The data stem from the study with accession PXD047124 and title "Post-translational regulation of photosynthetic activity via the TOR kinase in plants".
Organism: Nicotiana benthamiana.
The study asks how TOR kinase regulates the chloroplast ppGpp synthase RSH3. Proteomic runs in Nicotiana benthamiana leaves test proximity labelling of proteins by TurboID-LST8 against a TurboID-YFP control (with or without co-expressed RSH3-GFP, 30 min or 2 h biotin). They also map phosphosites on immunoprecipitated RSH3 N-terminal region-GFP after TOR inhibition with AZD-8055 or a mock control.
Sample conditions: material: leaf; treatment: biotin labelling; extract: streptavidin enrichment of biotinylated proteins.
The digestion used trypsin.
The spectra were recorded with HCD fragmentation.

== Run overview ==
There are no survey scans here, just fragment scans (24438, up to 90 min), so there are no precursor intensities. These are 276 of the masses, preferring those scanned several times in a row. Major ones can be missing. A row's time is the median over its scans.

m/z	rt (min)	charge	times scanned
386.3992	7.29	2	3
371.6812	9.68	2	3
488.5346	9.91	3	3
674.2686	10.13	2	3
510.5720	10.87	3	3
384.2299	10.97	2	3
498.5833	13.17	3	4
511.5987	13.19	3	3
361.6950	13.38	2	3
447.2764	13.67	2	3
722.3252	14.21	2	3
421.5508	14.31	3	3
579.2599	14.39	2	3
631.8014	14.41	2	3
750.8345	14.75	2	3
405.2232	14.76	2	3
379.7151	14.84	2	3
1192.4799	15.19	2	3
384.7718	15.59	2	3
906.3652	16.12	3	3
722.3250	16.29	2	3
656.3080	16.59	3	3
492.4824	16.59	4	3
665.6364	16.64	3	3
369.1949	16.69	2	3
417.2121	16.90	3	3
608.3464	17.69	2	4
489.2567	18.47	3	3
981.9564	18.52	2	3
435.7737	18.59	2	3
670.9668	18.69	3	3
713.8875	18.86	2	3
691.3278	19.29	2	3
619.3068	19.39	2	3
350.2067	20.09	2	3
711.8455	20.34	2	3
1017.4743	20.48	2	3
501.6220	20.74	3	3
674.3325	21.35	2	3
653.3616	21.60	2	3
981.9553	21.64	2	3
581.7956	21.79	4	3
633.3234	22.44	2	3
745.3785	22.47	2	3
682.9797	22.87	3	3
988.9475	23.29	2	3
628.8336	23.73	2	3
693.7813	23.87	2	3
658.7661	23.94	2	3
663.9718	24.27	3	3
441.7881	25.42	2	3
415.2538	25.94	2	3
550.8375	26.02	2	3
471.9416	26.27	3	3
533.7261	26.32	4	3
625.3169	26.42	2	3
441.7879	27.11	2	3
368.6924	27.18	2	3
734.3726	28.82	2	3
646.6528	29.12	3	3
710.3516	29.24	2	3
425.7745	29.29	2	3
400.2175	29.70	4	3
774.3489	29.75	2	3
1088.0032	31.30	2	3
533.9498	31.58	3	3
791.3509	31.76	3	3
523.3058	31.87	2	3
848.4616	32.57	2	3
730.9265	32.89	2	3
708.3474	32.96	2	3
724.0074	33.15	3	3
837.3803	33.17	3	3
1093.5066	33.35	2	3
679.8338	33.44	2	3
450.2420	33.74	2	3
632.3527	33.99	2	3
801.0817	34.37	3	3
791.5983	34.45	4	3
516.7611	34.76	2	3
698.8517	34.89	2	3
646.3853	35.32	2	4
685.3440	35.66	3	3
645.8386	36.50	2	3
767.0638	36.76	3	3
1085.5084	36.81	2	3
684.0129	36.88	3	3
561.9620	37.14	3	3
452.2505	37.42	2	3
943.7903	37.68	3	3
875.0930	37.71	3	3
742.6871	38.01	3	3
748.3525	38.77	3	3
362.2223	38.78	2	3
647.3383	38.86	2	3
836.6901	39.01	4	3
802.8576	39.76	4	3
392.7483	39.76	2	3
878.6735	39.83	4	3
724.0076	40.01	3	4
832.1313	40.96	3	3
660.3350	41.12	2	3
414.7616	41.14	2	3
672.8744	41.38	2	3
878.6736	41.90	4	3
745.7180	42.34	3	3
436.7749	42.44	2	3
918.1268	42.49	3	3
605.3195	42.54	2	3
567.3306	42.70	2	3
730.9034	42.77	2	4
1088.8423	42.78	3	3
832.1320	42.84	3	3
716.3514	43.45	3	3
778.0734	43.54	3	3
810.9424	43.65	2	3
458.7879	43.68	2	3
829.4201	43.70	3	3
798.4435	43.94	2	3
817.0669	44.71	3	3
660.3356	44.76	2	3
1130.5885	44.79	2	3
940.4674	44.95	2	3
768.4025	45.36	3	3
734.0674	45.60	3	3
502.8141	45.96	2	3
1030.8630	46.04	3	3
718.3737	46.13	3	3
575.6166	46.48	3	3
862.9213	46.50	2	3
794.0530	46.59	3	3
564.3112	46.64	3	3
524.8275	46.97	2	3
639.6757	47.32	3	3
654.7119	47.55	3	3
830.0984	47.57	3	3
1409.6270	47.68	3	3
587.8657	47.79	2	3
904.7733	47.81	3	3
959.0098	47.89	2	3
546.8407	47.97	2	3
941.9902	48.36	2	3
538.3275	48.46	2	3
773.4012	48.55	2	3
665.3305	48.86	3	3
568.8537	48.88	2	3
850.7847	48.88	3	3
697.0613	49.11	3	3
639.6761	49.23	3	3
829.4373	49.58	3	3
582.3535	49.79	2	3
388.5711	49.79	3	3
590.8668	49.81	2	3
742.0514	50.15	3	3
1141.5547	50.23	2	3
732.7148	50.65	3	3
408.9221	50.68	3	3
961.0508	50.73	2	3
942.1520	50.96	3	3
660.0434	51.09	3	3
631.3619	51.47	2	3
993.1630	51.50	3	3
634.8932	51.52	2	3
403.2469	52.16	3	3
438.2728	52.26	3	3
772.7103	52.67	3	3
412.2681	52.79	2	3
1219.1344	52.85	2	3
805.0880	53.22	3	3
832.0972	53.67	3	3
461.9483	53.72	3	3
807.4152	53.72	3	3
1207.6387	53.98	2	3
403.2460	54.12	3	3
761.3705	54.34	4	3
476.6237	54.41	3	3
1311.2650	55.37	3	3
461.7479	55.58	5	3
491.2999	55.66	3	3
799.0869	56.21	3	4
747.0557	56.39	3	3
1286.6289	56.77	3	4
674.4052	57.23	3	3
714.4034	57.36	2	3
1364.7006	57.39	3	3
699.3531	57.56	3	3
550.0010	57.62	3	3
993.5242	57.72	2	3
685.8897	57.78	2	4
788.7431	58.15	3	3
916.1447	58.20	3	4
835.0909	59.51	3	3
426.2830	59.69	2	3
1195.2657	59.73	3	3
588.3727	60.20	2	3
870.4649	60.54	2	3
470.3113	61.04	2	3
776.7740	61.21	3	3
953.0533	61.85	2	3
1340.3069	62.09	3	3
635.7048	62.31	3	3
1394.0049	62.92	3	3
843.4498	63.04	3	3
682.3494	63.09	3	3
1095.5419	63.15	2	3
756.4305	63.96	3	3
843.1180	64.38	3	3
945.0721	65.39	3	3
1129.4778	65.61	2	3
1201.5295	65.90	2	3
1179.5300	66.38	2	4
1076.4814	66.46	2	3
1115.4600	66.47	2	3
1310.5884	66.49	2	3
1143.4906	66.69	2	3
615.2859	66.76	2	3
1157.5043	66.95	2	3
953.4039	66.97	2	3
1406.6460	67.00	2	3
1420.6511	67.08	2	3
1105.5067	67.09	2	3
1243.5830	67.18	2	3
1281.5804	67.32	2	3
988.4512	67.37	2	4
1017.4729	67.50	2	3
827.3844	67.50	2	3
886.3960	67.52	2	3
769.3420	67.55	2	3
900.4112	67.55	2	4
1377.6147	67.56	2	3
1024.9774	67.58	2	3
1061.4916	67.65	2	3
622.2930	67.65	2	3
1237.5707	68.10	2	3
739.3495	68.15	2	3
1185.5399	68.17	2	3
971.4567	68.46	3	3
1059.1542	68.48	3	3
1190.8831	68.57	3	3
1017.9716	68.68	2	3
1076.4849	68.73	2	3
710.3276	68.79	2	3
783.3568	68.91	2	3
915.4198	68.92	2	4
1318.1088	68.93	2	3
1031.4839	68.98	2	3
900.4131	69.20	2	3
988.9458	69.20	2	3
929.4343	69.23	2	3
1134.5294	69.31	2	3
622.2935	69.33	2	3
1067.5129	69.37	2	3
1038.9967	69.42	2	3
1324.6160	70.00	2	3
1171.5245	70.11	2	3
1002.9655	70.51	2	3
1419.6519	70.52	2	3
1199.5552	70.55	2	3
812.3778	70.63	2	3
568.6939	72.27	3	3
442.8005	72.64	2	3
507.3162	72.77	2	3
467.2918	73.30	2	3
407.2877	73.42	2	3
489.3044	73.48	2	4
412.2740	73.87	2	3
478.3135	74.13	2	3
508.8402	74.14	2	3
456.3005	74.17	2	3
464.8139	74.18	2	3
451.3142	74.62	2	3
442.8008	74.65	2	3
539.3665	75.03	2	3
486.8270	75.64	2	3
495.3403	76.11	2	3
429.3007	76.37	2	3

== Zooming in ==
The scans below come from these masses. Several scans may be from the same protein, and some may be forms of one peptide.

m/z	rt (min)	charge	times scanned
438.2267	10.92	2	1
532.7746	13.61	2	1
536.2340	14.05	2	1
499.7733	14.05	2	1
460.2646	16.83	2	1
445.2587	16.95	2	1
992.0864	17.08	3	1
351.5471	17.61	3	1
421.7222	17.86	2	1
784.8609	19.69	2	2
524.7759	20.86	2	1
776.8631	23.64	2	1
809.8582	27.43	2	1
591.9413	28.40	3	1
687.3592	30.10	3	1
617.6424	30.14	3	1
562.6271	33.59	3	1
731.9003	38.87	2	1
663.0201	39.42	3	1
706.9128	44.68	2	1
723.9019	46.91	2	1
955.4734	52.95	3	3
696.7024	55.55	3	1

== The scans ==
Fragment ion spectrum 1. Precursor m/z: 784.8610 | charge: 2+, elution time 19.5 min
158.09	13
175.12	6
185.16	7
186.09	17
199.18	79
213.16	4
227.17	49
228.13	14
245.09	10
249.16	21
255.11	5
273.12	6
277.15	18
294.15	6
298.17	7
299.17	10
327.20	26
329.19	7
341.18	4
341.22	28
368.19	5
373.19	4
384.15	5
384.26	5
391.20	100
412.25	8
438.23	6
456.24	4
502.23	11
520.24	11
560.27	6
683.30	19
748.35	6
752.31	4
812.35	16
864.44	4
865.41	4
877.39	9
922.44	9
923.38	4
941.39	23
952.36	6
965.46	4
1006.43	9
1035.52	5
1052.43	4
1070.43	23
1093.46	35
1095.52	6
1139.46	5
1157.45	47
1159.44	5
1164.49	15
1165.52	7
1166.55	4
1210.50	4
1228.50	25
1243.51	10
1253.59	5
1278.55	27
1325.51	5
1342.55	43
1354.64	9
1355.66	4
Marked peaks: 294.15 y2, 391.20 y3, 520.24 y4, 683.30 y5, 812.35 y6, 941.39 y7, 1070.43 y8, 1157.45 y9, 1228.50 y10, 1342.55 y11, 227.17 b2, 341.22 b3, 412.25 b4, 327.20 y3-CH4SO, 373.19 y3-H2O, 456.24 y4-CH4SO, 502.23 y4-H2O, 748.35 y6-CH4SO, 877.39 y7-CH4SO, 923.38 y7-H2O, 1006.43 y8-CH4SO, 1052.43 y8-H2O, 1093.46 y9-CH4SO, 1139.46 y9-H2O, 1278.55 y11-CH4SO, 1325.51 y11-NH3, 199.18 a2, 384.26 a4, 158.09 internal NA-CO, 186.09 internal NA, 228.13 internal LN, 245.09 internal PM(+15.99), 255.11 internal NAS-H2O, 273.12 internal NAS, 299.17 internal LNA
Best match: LLNASEEEYEPM(+15.99)K
Chance of being right: 99%
Protein: Respiratory burst oxidase homolog (NbrbohB, Q84KK7, Nicotiana benthamiana)

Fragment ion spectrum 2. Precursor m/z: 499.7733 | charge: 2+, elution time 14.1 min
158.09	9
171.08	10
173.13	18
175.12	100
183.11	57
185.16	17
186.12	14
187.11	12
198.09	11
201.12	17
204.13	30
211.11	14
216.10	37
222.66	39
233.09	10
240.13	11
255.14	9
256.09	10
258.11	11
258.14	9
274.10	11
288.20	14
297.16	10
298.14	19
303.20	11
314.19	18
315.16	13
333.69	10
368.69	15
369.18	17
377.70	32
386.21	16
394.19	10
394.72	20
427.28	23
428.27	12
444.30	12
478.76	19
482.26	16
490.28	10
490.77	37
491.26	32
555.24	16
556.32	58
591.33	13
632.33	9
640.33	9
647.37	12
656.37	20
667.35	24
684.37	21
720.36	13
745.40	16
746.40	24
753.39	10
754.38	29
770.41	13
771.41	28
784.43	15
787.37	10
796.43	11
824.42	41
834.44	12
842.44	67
Marked peaks: 175.12 y1, 444.30 y3, 394.72 y6²⁺, 211.11 b2, 298.14 b3, 555.24 b5, 824.42 b7, 158.09 y1-NH3, 314.19 y2-NH3, 427.28 y3-NH3, 556.32 y4-NH3, 684.37 y5-NH3, 771.41 y6-NH3, 386.21 y6-NH3²⁺, 183.11 a2, 796.43 a7, 490.77 parent-H2O²⁺, 491.26 parent-NH3²⁺, 187.11 internal VS, 198.09 internal SQ-H2O, 216.10 internal SQ, 258.11 internal QE, 297.16 internal VSQ-H2O, 315.16 internal VSQ
Best match: (-17.03)-QVSQELRR
Chance of being right: 95%
Protein: Respiratory burst oxidase homolog (NbrbohB, Q84KK7, Nicotiana benthamiana)

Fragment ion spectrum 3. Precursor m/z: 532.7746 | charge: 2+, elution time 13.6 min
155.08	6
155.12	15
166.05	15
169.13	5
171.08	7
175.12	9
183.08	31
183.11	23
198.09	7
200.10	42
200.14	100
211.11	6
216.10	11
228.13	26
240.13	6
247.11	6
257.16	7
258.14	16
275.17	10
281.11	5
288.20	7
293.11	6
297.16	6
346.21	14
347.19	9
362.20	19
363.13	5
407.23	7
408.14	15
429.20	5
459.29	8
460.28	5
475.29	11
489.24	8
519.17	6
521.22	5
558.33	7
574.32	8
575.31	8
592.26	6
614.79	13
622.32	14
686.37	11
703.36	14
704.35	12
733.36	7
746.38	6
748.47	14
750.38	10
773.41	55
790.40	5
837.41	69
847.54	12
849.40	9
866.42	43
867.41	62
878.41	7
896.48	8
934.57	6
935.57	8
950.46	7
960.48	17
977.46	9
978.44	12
Marked peaks: 275.17 y2, 362.20 y3, 475.29 y4, 622.32 y5, 750.38 y6, 837.41 y7, 228.13 b2, 257.16 y2-H2O, 258.14 y2-NH3, 558.33 y5-CH4SO, 733.36 y6-NH3, 773.41 y7-CH4SO, 211.11 b2-NH3, 297.16 b3-H2O, 200.14 a2, 363.13 internal SQM(+15.99)
Best match: NLSQM(+15.99)LSQK
Chance of being right: 99%
Protein: Respiratory burst oxidase homolog (NbrbohB, Q84KK7, Nicotiana benthamiana)
Probable co-eluting peptide: AQYEDIAQK (2+, m/z 533.26): 200.10 b2, 346.21 y3, 459.29 y4, 574.32 y5, 703.36 y6, 866.42 y7

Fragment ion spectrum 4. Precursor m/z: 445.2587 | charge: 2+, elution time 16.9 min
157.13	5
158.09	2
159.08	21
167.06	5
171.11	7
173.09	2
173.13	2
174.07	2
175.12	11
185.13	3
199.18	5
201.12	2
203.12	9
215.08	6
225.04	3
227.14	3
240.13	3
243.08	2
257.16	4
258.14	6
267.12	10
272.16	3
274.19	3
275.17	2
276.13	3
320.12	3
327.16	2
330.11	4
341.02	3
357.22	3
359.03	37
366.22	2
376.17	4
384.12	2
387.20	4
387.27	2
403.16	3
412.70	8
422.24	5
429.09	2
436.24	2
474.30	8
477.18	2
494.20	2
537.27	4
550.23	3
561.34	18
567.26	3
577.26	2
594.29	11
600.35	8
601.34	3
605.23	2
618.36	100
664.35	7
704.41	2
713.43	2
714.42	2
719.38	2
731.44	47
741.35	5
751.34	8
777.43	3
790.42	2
Marked peaks: 175.12 y1, 274.19 y2, 387.27 y3, 474.30 y4, 561.34 y5, 618.36 y6, 731.44 y7, 366.22 y7²⁺, 159.08 b2, 272.16 b3, 158.09 y1-NH3, 257.16 y2-NH3, 600.35 y6-H2O, 713.43 y7-H2O, 357.22 y7-H2O²⁺, 157.13 internal AL-CO, 171.11 internal LG, 173.13 internal SL-CO, 185.13 internal AL, 201.12 internal SL, 240.13 internal LGS-H2O, 258.14 internal LGS
Best match: SALGSSLVR
Chance of being right: 99%
Protein: Respiratory burst oxidase homolog (NbrbohB, Q84KK7, Nicotiana benthamiana)

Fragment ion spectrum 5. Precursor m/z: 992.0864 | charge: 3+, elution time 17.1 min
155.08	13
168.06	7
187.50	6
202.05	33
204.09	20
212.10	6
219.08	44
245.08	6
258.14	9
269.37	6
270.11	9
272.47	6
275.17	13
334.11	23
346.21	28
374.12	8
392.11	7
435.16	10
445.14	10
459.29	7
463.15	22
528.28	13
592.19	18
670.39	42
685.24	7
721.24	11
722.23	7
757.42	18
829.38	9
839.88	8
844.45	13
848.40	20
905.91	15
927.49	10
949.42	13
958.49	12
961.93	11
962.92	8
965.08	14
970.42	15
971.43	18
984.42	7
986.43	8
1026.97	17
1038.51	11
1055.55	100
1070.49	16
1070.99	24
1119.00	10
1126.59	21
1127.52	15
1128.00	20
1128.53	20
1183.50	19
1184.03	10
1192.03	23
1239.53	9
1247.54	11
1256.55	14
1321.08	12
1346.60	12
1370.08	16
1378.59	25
Marked peaks: 275.17 y2, 346.21 y3, 459.29 y4, 670.39 y6, 757.42 y7, 844.45 y8, 958.49 y9, 1055.55 y10, 528.28 y10²⁺, 1126.59 y11, 848.40 y16²⁺, 905.91 y17²⁺, 970.42 y18²⁺, 1026.97 y19²⁺, 1070.49 y20²⁺, 1127.52 y21²⁺, 1192.03 y22²⁺, 1256.55 y23²⁺, 1321.08 y24²⁺, 1378.59 y25²⁺, 219.08 b2, 334.11 b3, 463.15 b4, 592.19 b5, 721.24 b6, 258.14 y2-NH3, 1038.51 y10-NH3, 839.88 y16-NH3²⁺, 1119.00 y21-NH3²⁺, 1183.50 y22-NH3²⁺, 1247.54 y23-H2O²⁺, 1370.08 y25-NH3²⁺, 155.08 b2-CH4SO, 270.11 b3-CH4SO, 445.14 b4-H2O, 435.16 a4, 212.10 internal PN, 245.08 internal DE, 374.12 internal DEE, 392.11 internal M(+15.99)DE, 1070.99 y20²⁺ 13C
Best match: AM(+15.99)DEEENSLEDGHNNM(+15.99)APNSSPNIAQK
Chance of being right: 99%
Protein: a variant or close relative of Respiratory burst oxidase homolog (NbrbohB, Q84KK7, Nicotiana benthamiana)

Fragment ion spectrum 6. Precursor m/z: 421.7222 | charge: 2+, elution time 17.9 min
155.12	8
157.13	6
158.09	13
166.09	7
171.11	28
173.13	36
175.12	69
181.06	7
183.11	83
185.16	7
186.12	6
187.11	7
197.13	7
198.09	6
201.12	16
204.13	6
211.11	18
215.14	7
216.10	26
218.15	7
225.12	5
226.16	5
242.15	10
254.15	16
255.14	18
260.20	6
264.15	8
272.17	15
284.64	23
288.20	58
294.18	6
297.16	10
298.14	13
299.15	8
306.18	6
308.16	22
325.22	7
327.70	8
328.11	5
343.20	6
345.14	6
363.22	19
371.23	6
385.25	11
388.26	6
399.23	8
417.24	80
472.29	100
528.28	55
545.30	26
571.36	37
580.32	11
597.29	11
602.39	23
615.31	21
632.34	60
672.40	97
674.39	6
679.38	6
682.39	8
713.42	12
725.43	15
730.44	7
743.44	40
Against scan 2, the neutral mass is about 156.10 Da lighter. Recurring here: scan 2's b2, b3 and y1. Shifted by that mass: scan 2's y3 to 288.20 (y2 here).
Marked peaks: 175.12 y1, 288.20 y2, 417.24 y3, 545.30 y4, 632.34 y5, 211.11 b2, 298.14 b3, 158.09 y1-NH3, 399.23 y3-H2O, 528.28 y4-NH3, 264.15 y4-H2O²⁺, 615.31 y5-NH3, 308.16 y5-NH3²⁺, 183.11 a2, 187.11 internal VS, 198.09 internal SQ-H2O, 216.10 internal SQ, 345.14 internal SQE
Best match: (-17.03)-QVSQELR
Chance of being right: 99%
Protein: Respiratory burst oxidase homolog (NbrbohB, Q84KK7, Nicotiana benthamiana)

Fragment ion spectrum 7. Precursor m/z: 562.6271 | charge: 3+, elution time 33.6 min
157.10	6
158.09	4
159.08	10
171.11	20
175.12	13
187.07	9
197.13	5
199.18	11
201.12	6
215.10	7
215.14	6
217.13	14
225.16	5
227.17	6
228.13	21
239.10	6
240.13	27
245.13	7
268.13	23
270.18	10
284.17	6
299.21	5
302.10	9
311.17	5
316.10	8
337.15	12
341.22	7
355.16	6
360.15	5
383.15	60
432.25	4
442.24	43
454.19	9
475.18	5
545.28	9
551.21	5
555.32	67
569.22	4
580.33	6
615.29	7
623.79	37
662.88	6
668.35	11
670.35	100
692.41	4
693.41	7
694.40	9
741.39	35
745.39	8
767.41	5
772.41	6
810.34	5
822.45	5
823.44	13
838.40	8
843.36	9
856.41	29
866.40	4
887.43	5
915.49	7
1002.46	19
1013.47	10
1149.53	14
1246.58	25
Marked peaks: 284.17 y2, 545.28 y4, 772.41 y6, 887.43 y7, 1002.46 y8, 1149.53 y9, 1246.58 y10, 623.79 y10²⁺, 171.11 b2, 270.18 b3, 341.22 b4, 615.29 y10-NH3²⁺
Best match: LGVAVPFDDNLNFHK
Chance of being right: 99%
Protein: Respiratory burst oxidase homolog (NbrbohB, Q84KK7, Nicotiana benthamiana)

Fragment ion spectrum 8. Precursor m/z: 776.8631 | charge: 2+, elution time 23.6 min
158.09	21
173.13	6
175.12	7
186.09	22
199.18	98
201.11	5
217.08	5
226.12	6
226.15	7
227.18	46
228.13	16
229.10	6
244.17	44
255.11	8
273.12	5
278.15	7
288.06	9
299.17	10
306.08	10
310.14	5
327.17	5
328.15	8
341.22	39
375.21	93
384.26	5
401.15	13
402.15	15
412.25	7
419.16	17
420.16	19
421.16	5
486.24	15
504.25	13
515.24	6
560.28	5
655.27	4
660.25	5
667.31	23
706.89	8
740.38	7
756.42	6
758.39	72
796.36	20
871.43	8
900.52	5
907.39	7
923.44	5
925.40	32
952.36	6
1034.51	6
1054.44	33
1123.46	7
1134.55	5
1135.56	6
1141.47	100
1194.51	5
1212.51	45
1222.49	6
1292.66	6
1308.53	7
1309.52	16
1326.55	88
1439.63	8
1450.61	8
Against scan 1, the neutral mass is about 16.00 Da lighter. Recurring here: that scan's b2, b3 and b4. Moved by the same mass: scan 1's y2 to 278.15, y3 to 375.21, y4 to 504.25, y5 to 667.31, y6 to 796.36.
Marked peaks: 278.15 y2, 375.21 y3, 504.25 y4, 667.31 y5, 796.36 y6, 925.40 y7, 1054.44 y8, 1141.47 y9, 1212.51 y10, 1326.55 y11, 1439.63 y12, 227.18 b2, 341.22 b3, 412.25 b4, 486.24 y4-H2O, 907.39 y7-H2O, 1123.46 y9-H2O, 1308.53 y11-H2O, 1309.52 y11-NH3, 655.27 y11-NH3²⁺, 199.18 a2, 384.26 a4, 158.09 internal NA-CO, 186.09 internal NA, 201.11 internal PM-CO, 217.08 internal SE, 228.13 internal LN, 229.10 internal PM, 255.11 internal NAS-H2O, 273.12 internal NAS, 299.17 internal LNA
Best match: LLNASEEEYEPMK
Chance of being right: 99%
Protein: Respiratory burst oxidase homolog (NbrbohB, Q84KK7, Nicotiana benthamiana)

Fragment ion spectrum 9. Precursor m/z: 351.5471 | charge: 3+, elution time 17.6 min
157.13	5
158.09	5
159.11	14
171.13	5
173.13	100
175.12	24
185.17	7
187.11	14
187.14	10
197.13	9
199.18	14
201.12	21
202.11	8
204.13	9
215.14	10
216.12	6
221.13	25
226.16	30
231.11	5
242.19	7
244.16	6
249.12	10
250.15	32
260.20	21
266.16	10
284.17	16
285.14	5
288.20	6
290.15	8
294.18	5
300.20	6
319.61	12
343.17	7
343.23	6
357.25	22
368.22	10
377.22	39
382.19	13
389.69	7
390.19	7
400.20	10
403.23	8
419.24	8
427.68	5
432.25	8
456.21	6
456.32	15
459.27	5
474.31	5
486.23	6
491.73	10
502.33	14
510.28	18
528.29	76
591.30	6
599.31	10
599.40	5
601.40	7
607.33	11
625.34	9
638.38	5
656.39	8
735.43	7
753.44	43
Marked peaks: 284.17 y2, 216.12 y3²⁺, 528.29 y4, 656.39 y5, 753.44 y6, 377.22 y6²⁺, 187.11 b2, 266.16 y2-H2O, 510.28 y4-H2O, 159.11 a2, 382.19 internal PFH, 607.33 internal PKPFH
Best match: VSLPKPFHK
Chance of being right: 99%
Protein: Respiratory burst oxidase homolog (NbrbohB, Q84KK7, Nicotiana benthamiana)

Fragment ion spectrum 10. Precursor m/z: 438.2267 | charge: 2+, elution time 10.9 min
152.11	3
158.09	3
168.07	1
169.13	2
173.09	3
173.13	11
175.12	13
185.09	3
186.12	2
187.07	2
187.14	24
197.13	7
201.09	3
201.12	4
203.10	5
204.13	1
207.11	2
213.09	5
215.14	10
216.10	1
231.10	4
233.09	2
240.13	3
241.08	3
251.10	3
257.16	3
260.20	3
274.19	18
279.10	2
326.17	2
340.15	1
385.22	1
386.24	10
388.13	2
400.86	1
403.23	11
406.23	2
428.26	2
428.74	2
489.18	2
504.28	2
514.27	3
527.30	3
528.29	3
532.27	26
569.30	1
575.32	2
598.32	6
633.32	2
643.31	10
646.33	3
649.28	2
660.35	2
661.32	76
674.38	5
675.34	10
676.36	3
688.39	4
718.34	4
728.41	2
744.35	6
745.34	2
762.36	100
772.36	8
Marked peaks: 175.12 y1, 274.19 y2, 403.23 y3, 532.27 y4, 661.32 y5, 762.36 y6, 215.14 b2, 158.09 y1-NH3, 257.16 y2-NH3, 385.22 y3-H2O, 514.27 y4-H2O, 643.31 y5-H2O, 744.35 y6-H2O, 745.34 y6-NH3, 197.13 b2-H2O, 326.17 b3-H2O, 187.14 a2, 203.10 internal TE-CO, 213.09 internal TE-H2O, 231.10 internal TE, 388.13 internal EEE, 489.18 internal TEEE
Best match: ITEEEVR
Chance of being right: 99%
Protein: Respiratory burst oxidase homolog (NbrbohB, Q84KK7, Nicotiana benthamiana)

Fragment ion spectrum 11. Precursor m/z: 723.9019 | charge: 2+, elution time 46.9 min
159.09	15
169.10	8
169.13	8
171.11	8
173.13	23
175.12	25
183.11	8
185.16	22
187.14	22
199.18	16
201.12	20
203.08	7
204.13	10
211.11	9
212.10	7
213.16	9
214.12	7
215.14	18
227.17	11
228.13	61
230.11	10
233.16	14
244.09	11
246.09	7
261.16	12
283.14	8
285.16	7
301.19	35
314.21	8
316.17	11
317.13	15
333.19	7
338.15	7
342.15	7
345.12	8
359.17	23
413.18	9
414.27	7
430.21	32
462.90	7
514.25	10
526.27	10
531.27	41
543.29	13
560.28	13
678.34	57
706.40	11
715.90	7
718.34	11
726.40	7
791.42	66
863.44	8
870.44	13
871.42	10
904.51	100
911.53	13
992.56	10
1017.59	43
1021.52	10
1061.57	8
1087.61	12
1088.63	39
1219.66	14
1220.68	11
Marked peaks: 175.12 y1, 531.27 y4, 678.34 y5, 791.42 y6, 904.51 y7, 1017.59 y8, 1088.63 y9, 1219.66 y10, 228.13 b2, 359.17 b3, 430.21 b4, 543.29 b5, 514.25 y4-NH3, 211.11 b2-NH3, 342.15 b3-NH3, 413.18 b4-NH3, 526.27 b5-NH3, 199.18 internal II-CO, 203.08 internal MA, 227.17 internal II, 233.16 internal LF-CO, 246.09 internal NM, 261.16 internal LF, 316.17 internal MAI, 317.13 internal NMA
Best match: LNMAIILFPVC(+57.02)R
Chance of being right: 99%
Protein: Respiratory burst oxidase homolog (NbrbohB, Q84KK7, Nicotiana benthamiana)

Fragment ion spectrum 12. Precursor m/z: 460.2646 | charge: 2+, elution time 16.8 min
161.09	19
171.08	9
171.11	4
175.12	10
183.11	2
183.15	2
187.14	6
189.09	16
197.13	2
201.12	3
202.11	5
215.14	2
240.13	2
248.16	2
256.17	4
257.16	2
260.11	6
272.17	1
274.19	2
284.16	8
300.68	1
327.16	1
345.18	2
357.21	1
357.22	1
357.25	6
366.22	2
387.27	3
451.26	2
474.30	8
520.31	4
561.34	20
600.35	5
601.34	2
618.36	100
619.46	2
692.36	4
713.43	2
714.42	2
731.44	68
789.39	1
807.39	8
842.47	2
Marked peaks: 175.12 y1, 274.19 y2, 387.27 y3, 474.30 y4, 561.34 y5, 618.36 y6, 731.44 y7, 366.22 y7²⁺, 189.09 b2, 257.16 y2-NH3, 272.17 y5-H2O²⁺, 600.35 y6-H2O, 300.68 y6-H2O²⁺, 713.43 y7-H2O, 171.08 b2-H2O, 284.16 b3-H2O, 161.09 a2, 451.26 parent-H2O²⁺, 171.11 internal LG, 183.11 internal SL-H2O, 187.14 internal TL-CO, 197.13 internal TL-H2O, 201.12 internal SL, 215.14 internal TL, 345.18 internal LGSS
Best match: STLGSSLVR
Chance of being right: 99%
Protein: a variant or close relative of Respiratory burst oxidase homolog (NbrbohB, Q84KK7, Nicotiana benthamiana)

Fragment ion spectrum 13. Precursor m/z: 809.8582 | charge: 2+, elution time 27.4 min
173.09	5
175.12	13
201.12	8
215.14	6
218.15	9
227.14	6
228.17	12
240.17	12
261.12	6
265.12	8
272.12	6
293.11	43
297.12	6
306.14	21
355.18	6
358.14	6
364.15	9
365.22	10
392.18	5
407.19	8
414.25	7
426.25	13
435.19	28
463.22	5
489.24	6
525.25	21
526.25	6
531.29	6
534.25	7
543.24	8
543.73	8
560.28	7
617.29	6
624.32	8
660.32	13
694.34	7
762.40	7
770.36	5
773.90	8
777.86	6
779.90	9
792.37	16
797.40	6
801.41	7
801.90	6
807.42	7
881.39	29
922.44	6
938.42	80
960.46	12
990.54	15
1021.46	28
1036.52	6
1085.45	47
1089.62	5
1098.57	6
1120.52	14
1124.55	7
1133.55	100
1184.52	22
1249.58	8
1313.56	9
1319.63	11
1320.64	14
Marked peaks: 218.15 y2, 365.22 y3, 525.25 y4, 624.32 y5, 881.39 y7, 938.42 y8, 1085.45 y9, 543.24 y9²⁺, 1184.52 y10, 1313.56 y11, 306.14 b3, 435.19 b4, 534.25 b5, 201.12 y2-NH3, 1120.52 y10-CH4SO, 617.29 b6-CH4SO, 777.86 parent-CH4SO²⁺, 364.15 internal AYE, 392.18 internal YEV, 463.22 internal AYEV
Best match: AAYEVM(+15.99)GPC(+57.02)VC(+57.02)FAK
Chance of being right: 99%
Protein: Respiratory burst oxidase homolog (NbrbohB, Q84KK7, Nicotiana benthamiana)

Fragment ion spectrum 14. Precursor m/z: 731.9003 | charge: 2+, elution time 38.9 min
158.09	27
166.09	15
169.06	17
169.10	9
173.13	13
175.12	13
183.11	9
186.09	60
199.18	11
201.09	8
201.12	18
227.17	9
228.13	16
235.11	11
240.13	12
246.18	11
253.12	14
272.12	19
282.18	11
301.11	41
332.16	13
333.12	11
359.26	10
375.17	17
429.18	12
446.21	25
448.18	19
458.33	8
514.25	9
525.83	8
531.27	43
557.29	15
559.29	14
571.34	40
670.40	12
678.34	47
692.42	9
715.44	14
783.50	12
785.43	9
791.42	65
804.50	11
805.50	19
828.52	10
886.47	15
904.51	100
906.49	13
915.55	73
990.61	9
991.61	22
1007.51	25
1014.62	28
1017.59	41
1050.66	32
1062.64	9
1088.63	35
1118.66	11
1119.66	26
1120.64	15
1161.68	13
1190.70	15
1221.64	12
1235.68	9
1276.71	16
Relative to scan 11, this peptide measures about 16.00 Da heavier. Recurring here: scan 11's b2, y1, y4, y5, y6, y7, y8 and y9. Shifted by that mass: scan 11's b3 to 375.17, b4 to 446.21, b5 to 559.29.
Marked peaks: 175.12 y1, 531.27 y4, 678.34 y5, 791.42 y6, 904.51 y7, 1017.59 y8, 1088.63 y9, 228.13 b2, 375.17 b3, 446.21 b4, 559.29 b5, 158.09 y1-NH3, 429.18 b4-NH3, 332.16 internal M(+15.99)AI, 333.12 internal NM(+15.99)A
Best match: LNM(+15.99)AIILFPVC(+57.02)R
Chance of being right: 99%
Protein: Respiratory burst oxidase homolog (NbrbohB, Q84KK7, Nicotiana benthamiana)

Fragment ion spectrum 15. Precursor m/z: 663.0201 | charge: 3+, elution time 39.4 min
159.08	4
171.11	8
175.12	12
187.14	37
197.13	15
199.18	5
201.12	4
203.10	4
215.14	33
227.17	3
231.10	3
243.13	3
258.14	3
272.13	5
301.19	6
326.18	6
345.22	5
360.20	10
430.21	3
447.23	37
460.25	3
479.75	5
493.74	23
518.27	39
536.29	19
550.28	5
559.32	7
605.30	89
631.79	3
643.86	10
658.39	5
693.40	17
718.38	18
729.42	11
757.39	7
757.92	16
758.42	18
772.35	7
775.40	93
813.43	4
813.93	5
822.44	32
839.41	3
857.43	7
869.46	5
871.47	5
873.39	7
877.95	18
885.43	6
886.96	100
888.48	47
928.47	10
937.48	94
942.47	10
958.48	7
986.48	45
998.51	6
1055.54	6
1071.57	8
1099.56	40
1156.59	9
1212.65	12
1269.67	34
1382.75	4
Marked peaks: 175.12 y1, 360.20 y3, 447.23 y4, 518.27 y5, 605.30 y6, 718.38 y7, 775.40 y8, 888.48 y9, 643.86 y12²⁺, 693.40 y13²⁺, 757.92 y14²⁺, 822.44 y15²⁺, 886.96 y16²⁺, 937.48 y17²⁺, 215.14 b2, 857.43 b7, 986.48 b8, 493.74 b8²⁺, 1099.56 b9, 550.28 b9²⁺, 1212.65 b10, 1269.67 b11, 1382.75 b12, 272.13 y2-NH3, 430.21 y4-NH3, 757.39 y8-H2O, 871.47 y9-NH3, 813.43 y15-H2O²⁺, 877.95 y16-H2O²⁺, 928.47 y17-H2O²⁺, 197.13 b2-H2O, 187.14 a2, 958.48 a8, 1071.57 a9, 159.08 internal SA, 171.11 internal IG, 199.18 internal II-CO, 201.12 internal LS, 203.10 internal TE-CO, 227.17 internal II, 231.10 internal TE, 243.13 internal EI, 258.14 internal GLS, 758.42 y14²⁺ 13C, 813.93 y15-H2O²⁺ 13C
Best match: ITEEEVREIIGLSASANR
Chance of being right: 99%
Protein: Respiratory burst oxidase homolog (NbrbohB, Q84KK7, Nicotiana benthamiana)

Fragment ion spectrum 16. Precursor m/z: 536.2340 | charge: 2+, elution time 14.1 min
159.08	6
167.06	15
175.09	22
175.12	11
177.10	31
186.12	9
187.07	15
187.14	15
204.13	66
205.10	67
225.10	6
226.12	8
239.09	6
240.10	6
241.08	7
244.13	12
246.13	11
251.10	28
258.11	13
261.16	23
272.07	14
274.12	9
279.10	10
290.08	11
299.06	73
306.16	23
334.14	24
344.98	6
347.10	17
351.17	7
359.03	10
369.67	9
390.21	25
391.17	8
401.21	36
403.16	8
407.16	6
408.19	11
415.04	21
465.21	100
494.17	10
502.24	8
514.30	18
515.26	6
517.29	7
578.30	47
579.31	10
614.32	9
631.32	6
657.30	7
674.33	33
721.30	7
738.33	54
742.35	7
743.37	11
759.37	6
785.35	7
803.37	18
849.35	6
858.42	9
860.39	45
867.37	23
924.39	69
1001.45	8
Marked peaks: 261.16 y2, 408.19 y3, 465.21 y4, 578.30 y5, 738.33 y6, 369.67 y6²⁺, 867.37 y7, 924.39 y8, 205.10 b2, 334.14 b3, 494.17 b4, 244.13 y2-NH3, 401.21 y4-CH4SO, 514.30 y5-CH4SO, 674.33 y6-CH4SO, 721.30 y6-NH3, 803.37 y7-CH4SO, 849.35 y7-H2O, 860.39 y8-CH4SO, 177.10 a2, 347.10 internal GEC(+57.02), 403.16 internal EC(+57.02)I
Best match: FGEC(+57.02)IGM(+15.99)NK
Chance of being right: 99%
Protein: Respiratory burst oxidase homolog (NbrbohB, Q84KK7, Nicotiana benthamiana)

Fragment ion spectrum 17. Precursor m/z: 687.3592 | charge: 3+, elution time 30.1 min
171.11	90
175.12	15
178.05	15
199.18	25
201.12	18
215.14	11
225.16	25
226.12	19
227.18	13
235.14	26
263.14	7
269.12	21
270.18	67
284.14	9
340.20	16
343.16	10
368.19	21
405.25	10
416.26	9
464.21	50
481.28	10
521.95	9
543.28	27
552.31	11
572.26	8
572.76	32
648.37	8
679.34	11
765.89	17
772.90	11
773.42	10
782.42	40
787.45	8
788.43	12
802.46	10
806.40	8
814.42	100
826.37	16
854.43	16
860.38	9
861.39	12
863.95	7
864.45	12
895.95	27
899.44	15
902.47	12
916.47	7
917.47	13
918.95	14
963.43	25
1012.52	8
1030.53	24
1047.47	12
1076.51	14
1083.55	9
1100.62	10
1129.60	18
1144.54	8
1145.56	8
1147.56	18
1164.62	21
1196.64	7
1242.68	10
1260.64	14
Marked peaks: 464.21 y4, 679.34 y6, 826.37 y7, 963.43 y8, 1076.51 y9, 1147.56 y10, 1260.64 y11, 765.89 y14²⁺, 814.42 y15²⁺, 895.95 y16²⁺, 171.11 b2, 270.18 b3, 899.44 y8-CH4SO, 1012.52 y9-CH4SO, 1083.55 y10-CH4SO, 1196.64 y11-CH4SO, 863.95 y16-CH4SO²⁺, 782.42 b8-H2O, 1030.53 parent²⁺, 226.12 internal PQ, 235.14 internal VY-CO, 263.14 internal VY, 269.12 internal PGN, 368.19 internal PGNV, 481.28 internal PGNVL, 552.31 internal PGNVLA, 864.45 y16-CH4SO²⁺ 13C
Best match: VAVYPGNVLALHM(+15.99)SKPQGY
Chance of being right: 98%
Protein: Respiratory burst oxidase homolog (NbrbohB, Q84KK7, Nicotiana benthamiana)

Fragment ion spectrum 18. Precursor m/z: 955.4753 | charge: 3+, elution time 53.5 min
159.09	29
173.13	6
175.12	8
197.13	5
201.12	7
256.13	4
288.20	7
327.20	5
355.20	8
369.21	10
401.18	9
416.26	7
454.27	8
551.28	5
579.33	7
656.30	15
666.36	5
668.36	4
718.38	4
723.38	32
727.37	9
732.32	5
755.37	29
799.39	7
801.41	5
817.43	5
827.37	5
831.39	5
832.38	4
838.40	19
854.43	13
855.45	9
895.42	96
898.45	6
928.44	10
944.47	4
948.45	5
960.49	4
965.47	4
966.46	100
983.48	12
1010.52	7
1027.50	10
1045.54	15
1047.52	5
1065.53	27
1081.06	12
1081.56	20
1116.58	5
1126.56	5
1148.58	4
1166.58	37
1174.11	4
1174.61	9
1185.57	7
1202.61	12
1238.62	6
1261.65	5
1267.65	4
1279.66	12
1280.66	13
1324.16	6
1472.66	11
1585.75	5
Marked peaks: 175.12 y1, 960.49 y17²⁺, 1045.54 y19²⁺, 1081.06 y20²⁺, 1174.11 y21²⁺, 1202.61 y22²⁺, 1472.66 b15-NH3, 159.09 imm(W), 1081.56 y20²⁺ 13C, 1174.61 y21²⁺ 13C
Best match: TDGGGAGWAAVENRFDEITASTTGLLPR as its M+2 isotope
Chance of being right: 60%
Protein: a variant or close relative of Respiratory burst oxidase homolog (NbrbohB, Q84KK7, Nicotiana benthamiana), if the peptide is right

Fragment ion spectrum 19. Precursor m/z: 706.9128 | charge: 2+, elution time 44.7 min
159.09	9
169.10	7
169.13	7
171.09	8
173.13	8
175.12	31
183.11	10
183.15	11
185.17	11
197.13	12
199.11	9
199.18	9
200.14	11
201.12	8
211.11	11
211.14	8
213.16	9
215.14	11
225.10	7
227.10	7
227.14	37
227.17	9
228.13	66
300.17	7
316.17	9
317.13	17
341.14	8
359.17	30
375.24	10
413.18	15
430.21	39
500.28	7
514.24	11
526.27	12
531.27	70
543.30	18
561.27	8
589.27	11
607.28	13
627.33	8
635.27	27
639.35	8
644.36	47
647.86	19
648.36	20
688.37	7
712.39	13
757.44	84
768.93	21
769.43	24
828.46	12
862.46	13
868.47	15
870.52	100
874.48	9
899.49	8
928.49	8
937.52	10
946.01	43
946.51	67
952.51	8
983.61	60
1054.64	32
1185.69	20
Marked peaks: 175.12 y1, 531.27 y4, 644.36 y5, 757.44 y6, 870.52 y7, 983.61 y8, 1054.64 y9, 1185.69 y10, 228.13 b2, 359.17 b3, 430.21 b4, 543.30 b5, 514.24 y4-NH3, 627.33 y5-NH3, 211.11 b2-NH3, 413.18 b4-NH3, 526.27 b5-NH3, 639.35 b6-NH3, 200.14 a2, 169.13 internal PV-CO, 183.15 internal LP-CO, 197.13 internal PV, 199.18 internal LI-CO, 211.14 internal LP, 227.17 internal LI, 316.17 internal MAL, 317.13 internal NMA
Best match: LNMALILLPVC(+57.02)R
Chance of being right: 50%
Other contenders: LNMAIILLPVC(+57.02)R (confidence 50%)
Protein: a variant or close relative of Respiratory burst oxidase homolog (NbrbohB, Q84KK7, Nicotiana benthamiana)

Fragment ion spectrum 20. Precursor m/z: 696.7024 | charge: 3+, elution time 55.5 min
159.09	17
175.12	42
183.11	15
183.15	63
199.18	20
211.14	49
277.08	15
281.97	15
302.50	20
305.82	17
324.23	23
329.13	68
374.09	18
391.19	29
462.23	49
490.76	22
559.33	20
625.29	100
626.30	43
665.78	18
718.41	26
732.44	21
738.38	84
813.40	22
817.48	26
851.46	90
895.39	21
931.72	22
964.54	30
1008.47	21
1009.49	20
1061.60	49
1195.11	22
Marked peaks: 175.12 y1, 391.19 y3, 462.23 y4, 625.29 y5, 738.38 y6, 851.46 y7, 964.54 y8, 1061.60 y9, 895.39 b7-H2O, 1008.47 b8-H2O, 183.15 internal IP-CO, 211.14 internal IP, 324.23 internal IPI, 159.09 imm(W)
Best match: TTWM(+15.99)YLTIPIILYASER as its M+1 isotope
Chance of being right: 80%
Other contenders: TTW(+15.99)MYLTIPIILYASER as its M+1 isotope (confidence 15%)
Protein: Respiratory burst oxidase homolog (NbrbohB, Q84KK7, Nicotiana benthamiana)

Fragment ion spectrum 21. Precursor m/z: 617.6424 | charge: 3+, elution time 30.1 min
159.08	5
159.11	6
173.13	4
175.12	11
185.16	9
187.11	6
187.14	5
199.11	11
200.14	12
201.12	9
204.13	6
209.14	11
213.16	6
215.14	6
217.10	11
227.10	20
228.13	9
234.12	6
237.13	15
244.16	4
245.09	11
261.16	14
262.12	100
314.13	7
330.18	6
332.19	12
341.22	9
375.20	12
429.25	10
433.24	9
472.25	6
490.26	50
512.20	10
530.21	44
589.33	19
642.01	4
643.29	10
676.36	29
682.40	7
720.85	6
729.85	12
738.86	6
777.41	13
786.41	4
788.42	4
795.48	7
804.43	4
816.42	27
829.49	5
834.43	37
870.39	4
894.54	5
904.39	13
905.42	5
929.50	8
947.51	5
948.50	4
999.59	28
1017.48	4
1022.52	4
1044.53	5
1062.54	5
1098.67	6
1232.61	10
Marked peaks: 204.13 y2, 261.16 y3, 332.19 y4, 433.24 y5, 490.26 y6, 589.33 y7, 676.36 y8, 777.41 y9, 834.43 y10, 947.51 y11, 1062.54 y12, 738.86 y16²⁺, 262.12 b2, 375.20 b3, 472.25 b4, 904.39 b8, 1017.48 b9, 187.11 y2-NH3, 816.42 y10-H2O, 929.50 y11-H2O, 1044.53 y12-H2O, 1232.61 y14-H2O, 729.85 y16-H2O²⁺, 786.41 y17-H2O²⁺, 245.09 b2-NH3, 234.12 a2, 159.08 internal GT, 199.11 internal PE-CO, 200.14 internal NI-CO, 227.10 internal PE, 228.13 internal NI, 314.13 internal PES, 530.21 internal PESTD, 643.29 internal PESTDI
Best match: FNIPESTDIGTSVGTAGGK
Chance of being right: 99%
Protein: Respiratory burst oxidase homolog (NbrbohB, Q84KK7, Nicotiana benthamiana)

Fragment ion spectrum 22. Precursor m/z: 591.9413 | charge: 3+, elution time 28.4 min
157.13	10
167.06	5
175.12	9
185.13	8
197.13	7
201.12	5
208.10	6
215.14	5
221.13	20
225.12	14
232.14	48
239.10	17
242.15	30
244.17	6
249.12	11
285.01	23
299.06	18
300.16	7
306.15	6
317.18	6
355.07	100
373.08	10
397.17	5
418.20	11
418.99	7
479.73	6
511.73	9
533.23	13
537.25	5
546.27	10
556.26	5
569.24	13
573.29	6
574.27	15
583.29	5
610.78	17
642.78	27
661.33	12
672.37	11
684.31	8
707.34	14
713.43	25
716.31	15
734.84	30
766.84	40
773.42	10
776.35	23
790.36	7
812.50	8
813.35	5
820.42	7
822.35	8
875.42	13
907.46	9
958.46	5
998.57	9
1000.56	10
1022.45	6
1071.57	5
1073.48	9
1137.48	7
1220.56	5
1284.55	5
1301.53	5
Marked peaks: 175.12 y1, 232.14 y2, 418.20 y4, 533.23 y5, 661.33 y6, 776.35 y7, 875.42 y8, 1022.45 y9, 511.73 y9²⁺, 1137.48 y10, 569.24 y10²⁺, 1284.55 y11, 642.78 y11²⁺, 716.31 y12²⁺, 766.84 y13²⁺, 242.15 b2, 958.46 y9-CH4SO, 479.73 y9-CH4SO²⁺, 1073.48 y10-CH4SO, 537.25 y10-CH4SO²⁺, 610.78 y11-CH4SO²⁺, 734.84 y13-CH4SO²⁺, 822.35 y14-NH3²⁺, 225.12 b2-NH3
Best match: LQTFFDM(+15.99)VDKDADGR
Chance of being right: 99%
Protein: Respiratory burst oxidase homolog (NbrbohB, Q84KK7, Nicotiana benthamiana)

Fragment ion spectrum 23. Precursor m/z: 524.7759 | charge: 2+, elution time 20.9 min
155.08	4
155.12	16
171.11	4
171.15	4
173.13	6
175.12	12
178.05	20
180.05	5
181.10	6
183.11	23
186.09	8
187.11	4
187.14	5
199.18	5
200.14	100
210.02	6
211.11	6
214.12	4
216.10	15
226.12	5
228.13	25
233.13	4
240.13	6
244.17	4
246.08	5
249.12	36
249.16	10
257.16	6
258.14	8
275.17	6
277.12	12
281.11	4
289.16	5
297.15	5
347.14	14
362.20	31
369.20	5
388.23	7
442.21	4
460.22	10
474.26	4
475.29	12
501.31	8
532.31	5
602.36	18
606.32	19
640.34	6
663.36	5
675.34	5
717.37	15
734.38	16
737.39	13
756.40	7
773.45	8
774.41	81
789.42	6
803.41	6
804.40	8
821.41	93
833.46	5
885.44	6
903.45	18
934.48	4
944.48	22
Against scan 3, this peptide measures about 16.00 Da lighter. Recurring here: scan 3's b2, y2, y3 and y4. Moved by the same mass: that scan's y5 to 606.32, y6 to 734.38, y7 to 821.41.
Marked peaks: 275.17 y2, 362.20 y3, 475.29 y4, 606.32 y5, 734.38 y6, 821.41 y7, 228.13 b2, 257.16 y2-H2O, 258.14 y2-NH3, 803.41 y7-H2O, 211.11 b2-NH3, 297.15 b3-H2O, 200.14 a2, 216.10 internal SQ, 347.14 internal SQM
Best match: NLSQMLSQK
Chance of being right: 99%
Protein: Respiratory burst oxidase homolog (NbrbohB, Q84KK7, Nicotiana benthamiana)
Probable co-eluting peptide: FEGDTLVNR (2+, m/z 525.76): 175.12 y1, 277.12 b2, 289.16 y2, 388.23 y3, 501.31 y4, 602.36 y5, 774.41 y7, 903.45 y8

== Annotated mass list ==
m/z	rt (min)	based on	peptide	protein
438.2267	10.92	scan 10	ITEEEVR	NbrbohB
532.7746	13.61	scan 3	NLSQM(+15.99)LSQK	NbrbohB
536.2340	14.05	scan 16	FGEC(+57.02)IGM(+15.99)NK	NbrbohB
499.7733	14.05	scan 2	(-17.03)-QVSQELRR	NbrbohB
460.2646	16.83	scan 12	STLGSSLVR	a variant or close relative of NbrbohB
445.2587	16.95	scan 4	SALGSSLVR	NbrbohB
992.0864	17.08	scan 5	AM(+15.99)DEEENSLEDGHNNM(+15.99)APNSSPNIAQK	a variant or close relative of NbrbohB
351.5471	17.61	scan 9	VSLPKPFHK	NbrbohB
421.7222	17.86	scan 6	(-17.03)-QVSQELR	NbrbohB
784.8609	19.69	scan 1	LLNASEEEYEPM(+15.99)K	NbrbohB
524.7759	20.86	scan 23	NLSQMLSQK	NbrbohB
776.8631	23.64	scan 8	LLNASEEEYEPMK	NbrbohB
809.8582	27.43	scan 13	AAYEVM(+15.99)GPC(+57.02)VC(+57.02)FAK	NbrbohB
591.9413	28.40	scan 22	LQTFFDM(+15.99)VDKDADGR	NbrbohB
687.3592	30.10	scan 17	VAVYPGNVLALHM(+15.99)SKPQGY	NbrbohB
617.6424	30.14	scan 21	FNIPESTDIGTSVGTAGGK	NbrbohB
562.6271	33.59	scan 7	LGVAVPFDDNLNFHK	NbrbohB
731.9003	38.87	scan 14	LNM(+15.99)AIILFPVC(+57.02)R	NbrbohB
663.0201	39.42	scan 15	ITEEEVREIIGLSASANR	NbrbohB
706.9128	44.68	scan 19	LNMALILLPVC(+57.02)R (I or L uncertain)	a variant or close relative of NbrbohB
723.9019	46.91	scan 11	LNMAIILFPVC(+57.02)R	NbrbohB
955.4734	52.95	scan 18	TDGGGAGWAAVENRFDEITASTTGLLPR as its M+2 isotope (uncertain)	a variant or close relative of NbrbohB, if the peptide is right
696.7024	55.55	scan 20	TTWM(+15.99)YLTIPIILYASER as its M+1 isotope (site uncertain)	NbrbohB

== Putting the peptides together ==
- Scans 1, 2, 3, 4, 5, 6, 7, 8, 9, 10, 11, 12, 13, 14, 15, 16, 17, 19, 20, 21, 22 and 23: 19 peptides of Respiratory burst oxidase homolog (NbrbohB, Q84KK7, Nicotiana benthamiana) or of its close relatives. Scan 18 may belong here too.